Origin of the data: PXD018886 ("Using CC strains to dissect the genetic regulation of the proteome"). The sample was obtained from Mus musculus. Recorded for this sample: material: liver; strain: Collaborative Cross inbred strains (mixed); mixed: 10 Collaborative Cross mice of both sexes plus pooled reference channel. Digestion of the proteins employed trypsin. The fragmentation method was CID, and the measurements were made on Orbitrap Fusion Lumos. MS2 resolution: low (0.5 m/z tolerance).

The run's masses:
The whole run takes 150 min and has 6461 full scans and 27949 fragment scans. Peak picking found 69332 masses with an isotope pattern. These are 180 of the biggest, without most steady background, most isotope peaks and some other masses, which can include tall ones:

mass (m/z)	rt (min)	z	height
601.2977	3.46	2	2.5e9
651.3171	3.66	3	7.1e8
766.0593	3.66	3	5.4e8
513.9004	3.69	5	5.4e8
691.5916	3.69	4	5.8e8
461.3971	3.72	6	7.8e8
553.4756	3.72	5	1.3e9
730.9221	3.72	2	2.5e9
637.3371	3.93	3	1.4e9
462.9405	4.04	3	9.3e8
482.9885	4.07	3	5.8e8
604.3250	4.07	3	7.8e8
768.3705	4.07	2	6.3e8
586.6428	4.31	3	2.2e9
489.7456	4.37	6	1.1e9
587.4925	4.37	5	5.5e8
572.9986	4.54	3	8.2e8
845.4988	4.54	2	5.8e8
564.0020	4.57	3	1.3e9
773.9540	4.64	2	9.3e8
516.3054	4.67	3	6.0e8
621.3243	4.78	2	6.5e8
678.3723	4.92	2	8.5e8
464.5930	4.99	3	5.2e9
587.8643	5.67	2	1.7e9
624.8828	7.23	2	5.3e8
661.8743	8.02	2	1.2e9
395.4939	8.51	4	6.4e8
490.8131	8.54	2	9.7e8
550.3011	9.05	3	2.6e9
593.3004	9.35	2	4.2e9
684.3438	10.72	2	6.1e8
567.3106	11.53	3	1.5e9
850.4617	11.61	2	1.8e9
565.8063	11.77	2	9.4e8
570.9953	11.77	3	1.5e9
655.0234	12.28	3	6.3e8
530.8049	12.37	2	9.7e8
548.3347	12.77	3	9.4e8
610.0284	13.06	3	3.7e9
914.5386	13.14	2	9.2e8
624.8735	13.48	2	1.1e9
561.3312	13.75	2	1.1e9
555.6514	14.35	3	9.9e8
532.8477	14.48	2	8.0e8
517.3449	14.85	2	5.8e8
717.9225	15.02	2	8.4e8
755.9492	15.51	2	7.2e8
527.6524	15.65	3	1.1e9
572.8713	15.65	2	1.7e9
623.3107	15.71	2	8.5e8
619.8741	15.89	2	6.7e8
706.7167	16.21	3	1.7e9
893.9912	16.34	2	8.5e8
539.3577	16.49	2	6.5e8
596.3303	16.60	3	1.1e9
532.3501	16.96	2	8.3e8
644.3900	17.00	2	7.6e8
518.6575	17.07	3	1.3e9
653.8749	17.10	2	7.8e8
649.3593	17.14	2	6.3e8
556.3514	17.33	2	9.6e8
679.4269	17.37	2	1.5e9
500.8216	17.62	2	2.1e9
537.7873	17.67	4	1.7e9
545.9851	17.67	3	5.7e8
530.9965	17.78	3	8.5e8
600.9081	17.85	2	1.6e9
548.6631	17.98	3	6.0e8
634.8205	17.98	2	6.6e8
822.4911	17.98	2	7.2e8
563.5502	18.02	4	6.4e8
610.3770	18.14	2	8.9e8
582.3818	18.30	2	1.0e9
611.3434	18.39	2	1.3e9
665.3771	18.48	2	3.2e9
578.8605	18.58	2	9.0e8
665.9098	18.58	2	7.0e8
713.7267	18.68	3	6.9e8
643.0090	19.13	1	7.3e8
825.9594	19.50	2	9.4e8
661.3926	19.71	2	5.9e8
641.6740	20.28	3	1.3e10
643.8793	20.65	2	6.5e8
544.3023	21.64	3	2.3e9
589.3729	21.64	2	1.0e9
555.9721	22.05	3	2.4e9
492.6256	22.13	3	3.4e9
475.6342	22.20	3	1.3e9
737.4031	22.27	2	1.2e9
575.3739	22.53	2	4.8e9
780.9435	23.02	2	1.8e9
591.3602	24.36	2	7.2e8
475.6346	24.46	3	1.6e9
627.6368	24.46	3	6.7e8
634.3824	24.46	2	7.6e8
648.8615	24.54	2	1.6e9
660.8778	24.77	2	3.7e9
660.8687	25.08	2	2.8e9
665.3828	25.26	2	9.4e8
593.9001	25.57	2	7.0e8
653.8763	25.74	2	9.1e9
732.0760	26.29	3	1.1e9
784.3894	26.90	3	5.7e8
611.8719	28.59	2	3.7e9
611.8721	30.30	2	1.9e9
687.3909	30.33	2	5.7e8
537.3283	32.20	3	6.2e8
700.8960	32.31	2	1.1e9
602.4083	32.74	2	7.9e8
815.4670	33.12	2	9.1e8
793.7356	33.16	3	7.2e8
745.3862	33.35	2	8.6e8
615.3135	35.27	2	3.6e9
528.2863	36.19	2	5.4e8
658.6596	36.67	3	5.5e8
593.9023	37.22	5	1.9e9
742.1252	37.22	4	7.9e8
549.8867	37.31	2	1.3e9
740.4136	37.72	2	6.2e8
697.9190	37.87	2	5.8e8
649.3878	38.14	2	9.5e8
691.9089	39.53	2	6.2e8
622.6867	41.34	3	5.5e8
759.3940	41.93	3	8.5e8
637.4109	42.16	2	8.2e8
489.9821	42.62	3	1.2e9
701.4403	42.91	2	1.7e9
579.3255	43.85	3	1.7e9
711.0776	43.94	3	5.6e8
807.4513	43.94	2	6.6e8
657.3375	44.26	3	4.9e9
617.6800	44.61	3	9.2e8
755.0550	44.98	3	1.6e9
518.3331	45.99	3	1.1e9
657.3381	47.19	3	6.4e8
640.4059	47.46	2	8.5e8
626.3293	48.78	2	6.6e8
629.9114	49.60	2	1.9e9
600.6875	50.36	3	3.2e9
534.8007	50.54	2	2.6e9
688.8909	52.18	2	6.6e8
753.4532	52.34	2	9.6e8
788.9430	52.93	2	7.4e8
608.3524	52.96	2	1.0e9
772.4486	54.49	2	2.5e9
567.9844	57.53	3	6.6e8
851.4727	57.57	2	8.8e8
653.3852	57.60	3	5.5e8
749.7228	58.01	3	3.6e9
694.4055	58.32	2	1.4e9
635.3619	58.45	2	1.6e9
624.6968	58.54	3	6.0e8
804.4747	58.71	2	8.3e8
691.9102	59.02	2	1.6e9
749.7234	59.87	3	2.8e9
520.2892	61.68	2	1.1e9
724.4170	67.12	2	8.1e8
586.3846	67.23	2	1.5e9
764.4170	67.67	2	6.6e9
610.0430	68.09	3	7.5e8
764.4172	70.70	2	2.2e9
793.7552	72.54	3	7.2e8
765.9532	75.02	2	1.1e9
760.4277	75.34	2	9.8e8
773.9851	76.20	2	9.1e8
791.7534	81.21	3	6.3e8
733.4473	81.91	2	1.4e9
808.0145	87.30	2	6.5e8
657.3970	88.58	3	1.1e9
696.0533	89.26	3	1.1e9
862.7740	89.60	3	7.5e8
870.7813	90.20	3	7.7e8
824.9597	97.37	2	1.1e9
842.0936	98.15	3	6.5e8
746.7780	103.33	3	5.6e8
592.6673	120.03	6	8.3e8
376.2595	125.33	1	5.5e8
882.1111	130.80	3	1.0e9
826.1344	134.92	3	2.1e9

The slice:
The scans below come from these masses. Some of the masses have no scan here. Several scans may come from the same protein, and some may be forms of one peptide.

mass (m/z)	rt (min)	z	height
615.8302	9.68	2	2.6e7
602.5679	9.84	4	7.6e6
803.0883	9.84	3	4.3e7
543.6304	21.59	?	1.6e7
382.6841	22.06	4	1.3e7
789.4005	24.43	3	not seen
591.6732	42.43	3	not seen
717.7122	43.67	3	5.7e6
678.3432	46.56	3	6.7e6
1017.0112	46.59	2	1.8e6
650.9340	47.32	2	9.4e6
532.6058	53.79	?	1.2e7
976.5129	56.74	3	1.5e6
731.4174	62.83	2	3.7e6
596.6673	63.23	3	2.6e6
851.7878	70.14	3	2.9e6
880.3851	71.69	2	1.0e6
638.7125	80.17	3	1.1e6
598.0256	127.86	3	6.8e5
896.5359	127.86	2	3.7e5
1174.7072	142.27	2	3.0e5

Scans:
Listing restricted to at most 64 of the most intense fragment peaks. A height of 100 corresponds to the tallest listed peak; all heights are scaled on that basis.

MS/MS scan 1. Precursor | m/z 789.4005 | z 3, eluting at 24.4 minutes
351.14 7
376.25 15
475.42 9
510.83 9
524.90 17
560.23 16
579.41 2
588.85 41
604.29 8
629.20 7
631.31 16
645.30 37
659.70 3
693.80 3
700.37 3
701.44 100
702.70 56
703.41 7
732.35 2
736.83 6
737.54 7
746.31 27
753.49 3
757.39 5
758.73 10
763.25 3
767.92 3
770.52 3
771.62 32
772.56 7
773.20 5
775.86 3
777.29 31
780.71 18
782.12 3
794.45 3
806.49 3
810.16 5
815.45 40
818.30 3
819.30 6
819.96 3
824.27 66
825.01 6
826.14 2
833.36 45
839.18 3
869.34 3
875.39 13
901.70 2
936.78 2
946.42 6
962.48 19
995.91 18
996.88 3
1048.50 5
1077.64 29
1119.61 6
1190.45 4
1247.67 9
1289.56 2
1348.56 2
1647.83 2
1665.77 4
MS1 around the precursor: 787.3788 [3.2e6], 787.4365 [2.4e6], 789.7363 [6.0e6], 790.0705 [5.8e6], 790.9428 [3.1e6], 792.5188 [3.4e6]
Assignment: [+229.1629]-MMHGGTGFAGIDSSSPEVK[+229.1629] (confidence 0.99)
Ions assigned:
376.25: y1
475.42: y2
524.90: b8 2+
560.23: b9 2+
588.85: b10 2+
604.29: y3
629.20: b3
645.30: b11 2+
659.70: y11 2+
693.80: b12-H2O 2+
701.44: y4
702.70: b12 2+
746.31: b13 2+
770.52: y5-H2O
780.71: b14-H2O 2+
824.27: b15-H2O 2+
833.36: b15 2+
869.34: y16 2+
875.39: y6
946.42: b17 2+
962.48: y7
995.91: b18 2+
1048.50: b8
1077.64: y8
1119.61: b9
1190.45: y9
1247.67: y10
1289.56: b11
1647.83: b15-H2O
1665.77: b15

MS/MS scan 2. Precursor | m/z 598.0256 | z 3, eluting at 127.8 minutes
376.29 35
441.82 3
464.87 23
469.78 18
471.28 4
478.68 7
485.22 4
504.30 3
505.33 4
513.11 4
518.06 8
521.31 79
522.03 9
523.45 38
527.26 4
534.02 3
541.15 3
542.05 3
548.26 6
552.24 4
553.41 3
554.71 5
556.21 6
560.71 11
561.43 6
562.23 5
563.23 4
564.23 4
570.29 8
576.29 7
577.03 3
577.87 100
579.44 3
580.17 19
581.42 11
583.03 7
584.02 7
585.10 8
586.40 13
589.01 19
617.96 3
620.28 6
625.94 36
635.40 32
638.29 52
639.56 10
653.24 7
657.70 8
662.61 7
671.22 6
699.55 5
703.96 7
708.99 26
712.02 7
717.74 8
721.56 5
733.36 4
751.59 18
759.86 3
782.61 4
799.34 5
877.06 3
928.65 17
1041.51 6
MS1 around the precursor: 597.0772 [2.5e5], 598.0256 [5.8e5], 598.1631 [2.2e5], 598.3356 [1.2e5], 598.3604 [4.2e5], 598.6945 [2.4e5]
Assignment: [+229.1629]-IQSLQELLDFK[+229.1629] (confidence 0.99)
Ions assigned:
376.29: y1
464.87: b6 2+
521.31: b7 2+
523.45: y2
561.43: y7 2+
577.87: b8 2+
617.96: y8 2+
635.40: b9 2+
638.29: y3
708.99: b10 2+
751.59: y4
928.65: b6

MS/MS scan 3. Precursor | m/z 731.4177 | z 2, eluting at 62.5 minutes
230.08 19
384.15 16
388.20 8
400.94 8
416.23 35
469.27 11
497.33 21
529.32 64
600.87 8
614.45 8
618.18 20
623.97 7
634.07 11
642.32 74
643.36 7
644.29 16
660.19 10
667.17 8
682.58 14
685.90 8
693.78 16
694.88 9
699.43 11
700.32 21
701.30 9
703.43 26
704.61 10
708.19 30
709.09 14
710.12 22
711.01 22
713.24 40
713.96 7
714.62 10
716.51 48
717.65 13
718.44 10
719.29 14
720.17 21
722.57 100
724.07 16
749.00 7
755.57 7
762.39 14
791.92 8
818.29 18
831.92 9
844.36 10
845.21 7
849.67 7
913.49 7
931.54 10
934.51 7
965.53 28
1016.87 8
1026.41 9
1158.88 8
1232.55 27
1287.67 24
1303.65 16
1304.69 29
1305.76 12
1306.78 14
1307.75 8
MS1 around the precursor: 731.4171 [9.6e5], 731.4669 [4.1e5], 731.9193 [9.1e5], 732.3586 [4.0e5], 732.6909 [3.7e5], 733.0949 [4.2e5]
Assignment: [+229.1629]-PGLFSLSLNER (confidence 0.99)
Ions assigned:
384.15: b2
469.27: a3
497.33: b3
618.18: y5
644.29: b4
713.24: b5-H2O
722.57: precursor-H2O 2+
818.29: y7
844.36: b6
913.49: b7-H2O
931.54: b7
965.53: y8
1026.41: b8-H2O
1287.67: b10

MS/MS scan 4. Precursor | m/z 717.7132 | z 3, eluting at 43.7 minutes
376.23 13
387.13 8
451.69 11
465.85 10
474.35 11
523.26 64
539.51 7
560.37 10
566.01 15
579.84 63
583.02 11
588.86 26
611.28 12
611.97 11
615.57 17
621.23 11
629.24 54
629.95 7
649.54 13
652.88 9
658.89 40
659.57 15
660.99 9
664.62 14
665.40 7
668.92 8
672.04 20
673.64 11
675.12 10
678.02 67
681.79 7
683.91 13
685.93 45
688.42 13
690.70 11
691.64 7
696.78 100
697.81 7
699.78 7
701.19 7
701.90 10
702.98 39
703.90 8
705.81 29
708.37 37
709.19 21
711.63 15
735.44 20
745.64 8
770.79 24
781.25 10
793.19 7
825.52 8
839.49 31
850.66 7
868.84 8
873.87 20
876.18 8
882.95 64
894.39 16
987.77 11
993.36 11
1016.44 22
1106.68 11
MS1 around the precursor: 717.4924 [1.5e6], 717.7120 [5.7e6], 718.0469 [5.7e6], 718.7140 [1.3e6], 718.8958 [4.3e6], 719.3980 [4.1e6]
Assignment: [+229.1629]-FC[+57.0215]QQHDIVIVAHSPLGT (confidence 0.99)
Ions assigned:
387.13: y4
465.85: b5 2+
474.35: y5
523.26: b6 2+
579.84: b7 2+
611.28: y6
629.24: b8 2+
685.93: b9 2+
770.79: b11 2+
781.25: y8
793.19: b4
839.49: b12 2+
882.95: b13 2+
894.39: y9
1016.44: b16 2+
1106.68: y11

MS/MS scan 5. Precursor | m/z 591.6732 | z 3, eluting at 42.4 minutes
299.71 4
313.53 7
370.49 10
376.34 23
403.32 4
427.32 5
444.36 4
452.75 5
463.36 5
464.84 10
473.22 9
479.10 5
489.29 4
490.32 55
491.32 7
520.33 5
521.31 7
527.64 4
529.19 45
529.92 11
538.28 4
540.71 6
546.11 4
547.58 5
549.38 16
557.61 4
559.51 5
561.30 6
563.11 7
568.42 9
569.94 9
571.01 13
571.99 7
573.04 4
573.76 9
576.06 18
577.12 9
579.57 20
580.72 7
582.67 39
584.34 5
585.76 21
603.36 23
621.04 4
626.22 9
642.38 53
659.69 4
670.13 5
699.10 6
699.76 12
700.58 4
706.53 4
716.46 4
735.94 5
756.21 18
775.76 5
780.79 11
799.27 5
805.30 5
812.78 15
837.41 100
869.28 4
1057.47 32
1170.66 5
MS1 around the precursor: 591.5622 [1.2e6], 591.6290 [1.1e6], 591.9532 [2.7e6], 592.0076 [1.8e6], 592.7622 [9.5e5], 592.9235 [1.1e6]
Assignment: [+229.1629]-LTPEEEEILNK[+229.1629] (confidence 0.98)
Ions assigned:
376.34: y1
444.36: b2
464.84: b6 2+
473.22: y2-NH3
490.32: y2
491.32: y2 M+1
529.19: b7 2+
603.36: y3
642.38: b9 2+
699.76: b10 2+
716.46: y4
1057.47: b7
1170.66: b8

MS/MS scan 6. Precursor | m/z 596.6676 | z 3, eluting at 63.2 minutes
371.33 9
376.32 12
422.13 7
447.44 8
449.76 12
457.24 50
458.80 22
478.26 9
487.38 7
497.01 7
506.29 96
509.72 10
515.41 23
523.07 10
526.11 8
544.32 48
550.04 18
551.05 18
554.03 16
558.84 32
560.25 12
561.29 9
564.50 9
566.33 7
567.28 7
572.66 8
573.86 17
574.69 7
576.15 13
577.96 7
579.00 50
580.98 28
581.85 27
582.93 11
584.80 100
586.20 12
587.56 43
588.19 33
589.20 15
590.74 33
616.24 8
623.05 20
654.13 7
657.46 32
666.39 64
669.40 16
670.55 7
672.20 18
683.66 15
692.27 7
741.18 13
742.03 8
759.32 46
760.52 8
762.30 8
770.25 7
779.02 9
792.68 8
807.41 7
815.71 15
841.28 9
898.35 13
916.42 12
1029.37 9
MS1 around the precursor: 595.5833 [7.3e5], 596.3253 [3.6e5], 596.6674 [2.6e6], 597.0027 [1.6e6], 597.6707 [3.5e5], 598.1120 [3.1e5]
Assignment: [+229.1629]-LVMLETLSQSPQGR (confidence 0.99)
Ions assigned:
457.24: y4
487.38: y9 2+
506.29: b7-H2O 2+
515.41: b7 2+
544.32: y5
550.04: b8-H2O 2+
558.84: b8 2+
590.74: precursor-H2O 3+
623.05: b9 2+
657.46: b10-H2O 2+
666.39: b10 2+
672.20: y6
759.32: y7
779.02: b12 2+
807.41: b13 2+
916.42: b6

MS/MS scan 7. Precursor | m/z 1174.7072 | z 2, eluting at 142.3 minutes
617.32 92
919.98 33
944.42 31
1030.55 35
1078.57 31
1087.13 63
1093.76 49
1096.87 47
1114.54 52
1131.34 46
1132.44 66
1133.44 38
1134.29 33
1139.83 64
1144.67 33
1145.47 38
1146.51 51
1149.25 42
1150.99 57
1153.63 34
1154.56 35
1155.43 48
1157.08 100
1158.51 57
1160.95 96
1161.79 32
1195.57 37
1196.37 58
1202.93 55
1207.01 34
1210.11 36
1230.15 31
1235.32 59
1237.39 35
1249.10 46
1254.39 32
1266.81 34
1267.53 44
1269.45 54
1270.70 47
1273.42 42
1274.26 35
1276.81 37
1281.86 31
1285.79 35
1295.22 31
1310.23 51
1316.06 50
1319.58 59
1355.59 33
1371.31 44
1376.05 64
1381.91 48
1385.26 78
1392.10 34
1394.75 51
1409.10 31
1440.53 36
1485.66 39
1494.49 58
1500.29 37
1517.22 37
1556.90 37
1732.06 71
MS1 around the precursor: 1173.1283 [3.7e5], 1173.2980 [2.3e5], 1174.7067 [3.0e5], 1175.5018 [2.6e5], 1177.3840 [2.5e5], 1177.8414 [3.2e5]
Assignment: [+229.1629]-ILVNSITSLVNTFVPSGK[+229.1629] with an M+1 precursor (confidence 0.25) / [+229.1629]-ILVN[+0.9840]SITSLVNTFVPSGK[+229.1629] (confidence 0.05)
Ions assigned, assuming the first:
617.32: y4
1078.57: y8

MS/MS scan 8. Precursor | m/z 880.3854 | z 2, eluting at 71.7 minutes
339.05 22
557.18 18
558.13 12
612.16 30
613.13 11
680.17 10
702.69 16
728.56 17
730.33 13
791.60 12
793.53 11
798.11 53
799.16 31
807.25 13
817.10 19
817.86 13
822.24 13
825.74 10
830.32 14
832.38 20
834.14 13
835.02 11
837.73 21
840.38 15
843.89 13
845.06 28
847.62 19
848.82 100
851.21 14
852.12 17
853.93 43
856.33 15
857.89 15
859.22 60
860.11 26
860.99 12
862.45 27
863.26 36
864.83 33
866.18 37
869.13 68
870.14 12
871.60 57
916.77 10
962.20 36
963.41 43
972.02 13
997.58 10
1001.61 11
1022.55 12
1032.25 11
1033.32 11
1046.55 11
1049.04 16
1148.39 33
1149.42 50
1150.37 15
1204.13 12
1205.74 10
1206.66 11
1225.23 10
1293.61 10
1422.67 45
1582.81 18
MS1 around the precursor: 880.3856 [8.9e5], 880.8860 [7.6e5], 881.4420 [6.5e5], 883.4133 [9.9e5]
Assignment: [+229.1629]-LDVGNFSWGSEC[+57.0215]C[+57.0215] (confidence 0.99)
Ions assigned:
339.05: y2
557.18: b3
612.16: y5
613.13: y5 M+1
798.11: y6
799.16: y6 M+1
871.60: precursor-H2O 2+
962.20: b7
1032.25: y8
1148.39: b8

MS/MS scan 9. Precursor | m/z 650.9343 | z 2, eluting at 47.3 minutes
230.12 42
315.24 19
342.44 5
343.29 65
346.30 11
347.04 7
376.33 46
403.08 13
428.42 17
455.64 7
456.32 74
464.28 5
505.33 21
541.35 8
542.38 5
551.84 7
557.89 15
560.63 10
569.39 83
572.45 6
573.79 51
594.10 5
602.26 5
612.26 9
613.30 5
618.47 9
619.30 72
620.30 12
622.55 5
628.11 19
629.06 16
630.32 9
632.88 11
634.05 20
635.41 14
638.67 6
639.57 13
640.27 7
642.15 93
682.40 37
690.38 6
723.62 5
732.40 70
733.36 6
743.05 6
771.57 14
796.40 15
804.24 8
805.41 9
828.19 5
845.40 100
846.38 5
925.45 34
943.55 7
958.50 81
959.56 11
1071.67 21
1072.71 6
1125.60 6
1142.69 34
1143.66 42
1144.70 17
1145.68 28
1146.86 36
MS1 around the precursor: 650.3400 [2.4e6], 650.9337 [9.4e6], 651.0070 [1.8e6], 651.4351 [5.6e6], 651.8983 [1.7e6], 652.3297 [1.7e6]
Assignment: [+229.1629]-LILLNEK[+229.1629] (confidence 0.85) / [+229.1629]-LILINEK[+229.1629] (confidence 0.15)
Ions assigned, assuming the first:
315.24: a1
343.29: b1
376.33: y1
428.42: a2
456.32: b2
505.33: y2
541.35: a3
569.39: b3
602.26: y3-NH3
619.30: y3
620.30: y3 M+1
642.15: precursor-H2O 2+
682.40: b4
732.40: y4
733.36: y4 M+1
796.40: b5
845.40: y5
846.38: y5 M+1
925.45: b6
958.50: y6
959.56: y6 M+1

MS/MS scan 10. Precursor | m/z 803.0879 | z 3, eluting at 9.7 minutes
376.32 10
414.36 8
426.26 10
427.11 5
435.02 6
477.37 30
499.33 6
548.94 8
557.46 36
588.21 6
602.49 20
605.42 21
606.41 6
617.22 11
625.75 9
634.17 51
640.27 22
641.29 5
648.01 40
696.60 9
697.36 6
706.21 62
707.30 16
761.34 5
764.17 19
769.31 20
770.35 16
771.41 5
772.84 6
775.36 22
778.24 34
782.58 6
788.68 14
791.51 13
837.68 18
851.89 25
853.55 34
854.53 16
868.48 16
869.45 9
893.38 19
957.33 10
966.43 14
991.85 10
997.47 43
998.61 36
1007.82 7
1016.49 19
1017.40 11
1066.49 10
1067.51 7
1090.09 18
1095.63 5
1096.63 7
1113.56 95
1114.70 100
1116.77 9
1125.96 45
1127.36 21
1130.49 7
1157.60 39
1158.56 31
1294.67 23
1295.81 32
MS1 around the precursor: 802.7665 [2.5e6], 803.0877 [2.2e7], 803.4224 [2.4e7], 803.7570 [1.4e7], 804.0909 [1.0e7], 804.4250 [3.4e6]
Assignment: [+229.1629]-PVTNQVEC[+57.0215]HPYFTQTK[+229.1629] (confidence 0.99)
Ions assigned:
376.32: y1
426.26: b2
477.37: y2
499.33: a3
557.46: y7 2+
605.42: y3
606.41: y3 M+1
625.75: y8 2+
648.01: b9 2+
696.60: b10 2+
706.21: y9 2+
761.34: y10-H2O 2+
778.24: b11 2+
851.89: b12 2+
853.55: y5
854.53: y5 M+1
868.48: b6
869.45: b6 M+1
966.43: b14 2+
991.85: y14 2+
997.47: b7
1016.49: y6 or b15 2+
1095.63: y7-H2O
1096.63: y7-NH3
1113.56: y7
1157.60: b8
1158.56: b8 M+1
1294.67: b9

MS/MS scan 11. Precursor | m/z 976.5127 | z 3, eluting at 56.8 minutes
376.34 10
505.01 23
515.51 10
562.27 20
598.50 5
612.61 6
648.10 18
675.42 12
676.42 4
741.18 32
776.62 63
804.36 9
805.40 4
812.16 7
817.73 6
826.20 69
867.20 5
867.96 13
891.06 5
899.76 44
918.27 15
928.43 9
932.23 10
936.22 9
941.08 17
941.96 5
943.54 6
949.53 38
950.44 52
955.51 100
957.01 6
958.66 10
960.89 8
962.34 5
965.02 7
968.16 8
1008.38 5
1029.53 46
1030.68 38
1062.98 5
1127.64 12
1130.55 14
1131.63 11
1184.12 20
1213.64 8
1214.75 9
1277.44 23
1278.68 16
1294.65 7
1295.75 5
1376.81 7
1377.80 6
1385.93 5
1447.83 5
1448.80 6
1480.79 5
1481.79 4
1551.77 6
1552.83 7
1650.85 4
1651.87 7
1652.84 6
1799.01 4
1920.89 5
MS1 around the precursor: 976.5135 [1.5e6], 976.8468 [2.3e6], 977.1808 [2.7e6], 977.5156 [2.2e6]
Assignment: [+229.1629]-NRPPGAADNTAWAVM[+15.9949]TPQELWK[+229.1629] (confidence 0.99)
Ions assigned:
376.34: b5 2+ or y1
505.01: b8 2+
515.51: y6 2+
562.27: y2
648.10: b11 2+
675.42: y3
741.18: b12 2+
776.62: b13 2+
804.36: y4
826.20: b14 2+
899.76: b15 2+
941.08: b16-H2O 2+
950.44: b16 2+
960.89: y14 2+
1008.38: b8
1029.53: y6
1030.68: y6 M+1
1062.98: b18 2+
1130.55: y7
1131.63: y7 M+1
1214.75: y20 2+
1294.65: b11
1295.75: b11 M+1
1376.81: y9
1377.80: y9 M+1
1447.83: y10
1480.79: b12
1481.79: b12 M+1
1551.77: b13
1552.83: b13 M+1
1650.85: b14

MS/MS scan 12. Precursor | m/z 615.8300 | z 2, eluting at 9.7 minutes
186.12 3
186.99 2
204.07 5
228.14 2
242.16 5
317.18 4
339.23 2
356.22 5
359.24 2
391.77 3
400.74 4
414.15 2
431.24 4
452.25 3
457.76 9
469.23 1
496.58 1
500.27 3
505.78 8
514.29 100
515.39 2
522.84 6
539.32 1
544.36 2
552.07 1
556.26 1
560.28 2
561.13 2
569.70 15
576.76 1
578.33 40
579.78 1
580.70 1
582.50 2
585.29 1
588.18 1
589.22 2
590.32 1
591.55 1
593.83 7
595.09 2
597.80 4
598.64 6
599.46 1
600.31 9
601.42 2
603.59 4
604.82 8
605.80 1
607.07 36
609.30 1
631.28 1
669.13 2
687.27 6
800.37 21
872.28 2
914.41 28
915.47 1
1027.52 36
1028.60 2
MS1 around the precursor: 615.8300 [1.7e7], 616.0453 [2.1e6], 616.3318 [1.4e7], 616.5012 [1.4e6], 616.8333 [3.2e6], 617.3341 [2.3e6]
Assignment: [+229.1629]-EGPSSLNLQG (confidence 0.99)
Ions assigned:
186.12: y2-H2O
204.07: y2
317.18: y3
359.24: b1
431.24: y4
600.31: b4
601.42: b4 M+1
607.07: precursor-H2O 2+
687.27: b5
800.37: b6
914.41: b7
915.47: b7 M+1
1027.52: b8
1028.60: b8 M+1

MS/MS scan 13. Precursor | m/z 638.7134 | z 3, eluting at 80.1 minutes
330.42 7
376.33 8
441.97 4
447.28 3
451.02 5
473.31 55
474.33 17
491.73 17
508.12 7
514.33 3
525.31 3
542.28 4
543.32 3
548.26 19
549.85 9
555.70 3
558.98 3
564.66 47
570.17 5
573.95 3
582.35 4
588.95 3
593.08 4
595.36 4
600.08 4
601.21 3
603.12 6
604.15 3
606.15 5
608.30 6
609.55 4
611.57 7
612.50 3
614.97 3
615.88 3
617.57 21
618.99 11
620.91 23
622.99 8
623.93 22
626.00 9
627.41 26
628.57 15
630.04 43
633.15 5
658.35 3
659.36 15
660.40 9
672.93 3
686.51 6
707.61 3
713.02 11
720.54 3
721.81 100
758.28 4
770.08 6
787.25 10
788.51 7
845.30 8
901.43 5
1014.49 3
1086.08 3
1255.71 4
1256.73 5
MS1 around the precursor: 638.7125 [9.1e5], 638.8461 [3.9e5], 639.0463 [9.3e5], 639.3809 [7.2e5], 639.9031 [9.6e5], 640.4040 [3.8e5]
Assignment: [+229.1629]-NLGTATLNIQWPK[+229.1629] (confidence 0.98)
Ions assigned:
376.33: y1
473.31: y2
474.33: y2 M+1
514.33: b3
564.66: y7 2+ or b9 2+
614.97: y8 2+
659.36: y3
686.51: b5
721.81: b11 2+
770.08: b12 2+
787.25: y4 or b6
1255.71: b10

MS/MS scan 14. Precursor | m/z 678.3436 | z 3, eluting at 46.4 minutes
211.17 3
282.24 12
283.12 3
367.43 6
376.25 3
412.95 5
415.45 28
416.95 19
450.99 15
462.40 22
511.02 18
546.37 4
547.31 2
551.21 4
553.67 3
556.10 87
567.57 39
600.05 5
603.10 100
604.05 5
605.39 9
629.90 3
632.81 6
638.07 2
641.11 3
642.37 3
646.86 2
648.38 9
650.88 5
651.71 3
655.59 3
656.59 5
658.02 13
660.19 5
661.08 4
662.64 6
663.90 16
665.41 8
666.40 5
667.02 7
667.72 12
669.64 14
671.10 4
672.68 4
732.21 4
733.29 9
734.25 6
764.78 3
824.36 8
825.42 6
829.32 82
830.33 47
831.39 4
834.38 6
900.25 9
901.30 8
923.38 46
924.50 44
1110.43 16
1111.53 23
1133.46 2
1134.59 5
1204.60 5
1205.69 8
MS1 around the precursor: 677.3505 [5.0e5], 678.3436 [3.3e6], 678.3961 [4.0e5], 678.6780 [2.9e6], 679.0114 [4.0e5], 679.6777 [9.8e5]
Assignment: [+229.1629]-SYALC[+57.0215]VPLAPGEGC[+57.0215]GPR (confidence 0.99)
Ions assigned:
415.45: y8 2+
450.99: y9 2+
462.40: b6 2+
551.21: b3
556.10: y11 2+
567.57: b8 2+
603.10: b9 2+
605.39: y12 2+
642.37: b10-H2O 2+
732.21: y7
733.29: y14-NH3 2+ or y14-H2O 2+
824.36: b5
829.32: y8
830.33: y8 M+1
900.25: y9
923.38: b6
1110.43: y11
1133.46: b8
1204.60: b9

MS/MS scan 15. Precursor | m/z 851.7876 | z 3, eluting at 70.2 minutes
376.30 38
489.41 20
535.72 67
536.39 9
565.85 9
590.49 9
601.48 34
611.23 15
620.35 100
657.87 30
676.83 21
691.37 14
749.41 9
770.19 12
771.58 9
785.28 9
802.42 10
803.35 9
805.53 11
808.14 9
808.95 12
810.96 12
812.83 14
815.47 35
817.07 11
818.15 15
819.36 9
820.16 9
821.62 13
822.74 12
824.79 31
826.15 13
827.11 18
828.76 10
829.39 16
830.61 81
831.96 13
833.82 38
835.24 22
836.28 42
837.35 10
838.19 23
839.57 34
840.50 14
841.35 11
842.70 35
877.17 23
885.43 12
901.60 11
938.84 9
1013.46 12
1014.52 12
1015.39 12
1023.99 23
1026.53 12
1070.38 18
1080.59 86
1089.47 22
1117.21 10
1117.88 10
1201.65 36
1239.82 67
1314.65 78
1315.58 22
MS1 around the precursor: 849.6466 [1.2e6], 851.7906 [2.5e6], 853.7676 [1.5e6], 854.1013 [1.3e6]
Assignment: [+229.1629]-QIEGLDQGMLPQYC[+57.0215]TTIK[+229.1629] (confidence 0.99)
Ions assigned:
376.30: y1
489.41: y2
590.49: y3
601.48: b9 2+
620.35: y8 2+
657.87: b10 2+
676.83: y9 2+
691.37: y4
826.15: y12-H2O 2+
835.24: y12 2+
885.43: b6
1013.46: b7
1014.52: y6
1023.99: b16-H2O 2+
1080.59: b17-H2O 2+
1201.65: b9
1239.82: y8
1314.65: b10
1315.58: b10 M+1

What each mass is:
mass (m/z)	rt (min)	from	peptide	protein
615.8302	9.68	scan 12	[+229.1629]-EGPSSLNLQG	Cluh
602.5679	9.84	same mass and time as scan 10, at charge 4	[+229.1629]-PVTNQVEC[+57.0215]HPYFTQTK[+229.1629]	Akr1d1
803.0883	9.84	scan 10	[+229.1629]-PVTNQVEC[+57.0215]HPYFTQTK[+229.1629]	Akr1d1
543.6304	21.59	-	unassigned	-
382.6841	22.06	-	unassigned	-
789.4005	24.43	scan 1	[+229.1629]-MMHGGTGFAGIDSSSPEVK[+229.1629]	Pcbp1
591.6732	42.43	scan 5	[+229.1629]-LTPEEEEILNK[+229.1629]	Rps8
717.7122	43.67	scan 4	[+229.1629]-FC[+57.0215]QQHDIVIVAHSPLGT	Akr1d1
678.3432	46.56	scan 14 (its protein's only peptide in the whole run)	[+229.1629]-SYALC[+57.0215]VPLAPGEGC[+57.0215]GPR	Cmpk2 (rests on one peptide)
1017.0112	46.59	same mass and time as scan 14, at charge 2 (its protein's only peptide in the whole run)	[+229.1629]-SYALC[+57.0215]VPLAPGEGC[+57.0215]GPR	Cmpk2 (rests on one peptide)
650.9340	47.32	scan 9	[+229.1629]-LILLNEK[+229.1629]	Xpo7 (or a close relative)
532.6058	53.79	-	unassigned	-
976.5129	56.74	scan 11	[+229.1629]-NRPPGAADNTAWAVM[+15.9949]TPQELWK[+229.1629]	Cluh
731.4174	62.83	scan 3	[+229.1629]-PGLFSLSLNER	Asah1
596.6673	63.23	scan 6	[+229.1629]-LVMLETLSQSPQGR	Pcbp1
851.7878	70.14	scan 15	[+229.1629]-QIEGLDQGMLPQYC[+57.0215]TTIK[+229.1629]	Kidins220
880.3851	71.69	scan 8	[+229.1629]-LDVGNFSWGSEC[+57.0215]C[+57.0215]	Rps8
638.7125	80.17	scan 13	[+229.1629]-NLGTATLNIQWPK[+229.1629]	Itga6
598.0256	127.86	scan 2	[+229.1629]-IQSLQELLDFK[+229.1629]	Pdk1
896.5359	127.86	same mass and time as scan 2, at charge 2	[+229.1629]-IQSLQELLDFK[+229.1629]	Pdk1
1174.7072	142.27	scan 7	[+229.1629]-ILVNSITSLVNTFVPSGK[+229.1629] with an M+1 precursor (only a guess)	Asah1, if the peptide is right

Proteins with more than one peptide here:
- Scans 1 and 6: 2 peptides of Poly(rC)-binding protein 1 (Pcbp1, P60335). These scans cover residues 164-177 and 250-268 of its 356 residues.
- Scans 4 and 10: 2 peptides of Aldo-keto reductase family 1 member D1 (Akr1d1, Q8VCX1). These scans cover residues 188-203 and 207-223 of its 325 residues.
- Scans 5 and 8: 2 peptides of Small ribosomal subunit protein eS8 (Rps8, P62242). These scans cover residues 60-72 and 129-139 of its 208 residues.
- Scans 11 and 12: 2 peptides of Clustered mitochondria protein homolog (Cluh, Q5SW19). These scans cover residues 877-898 and 1306-1315 of its 1315 residues.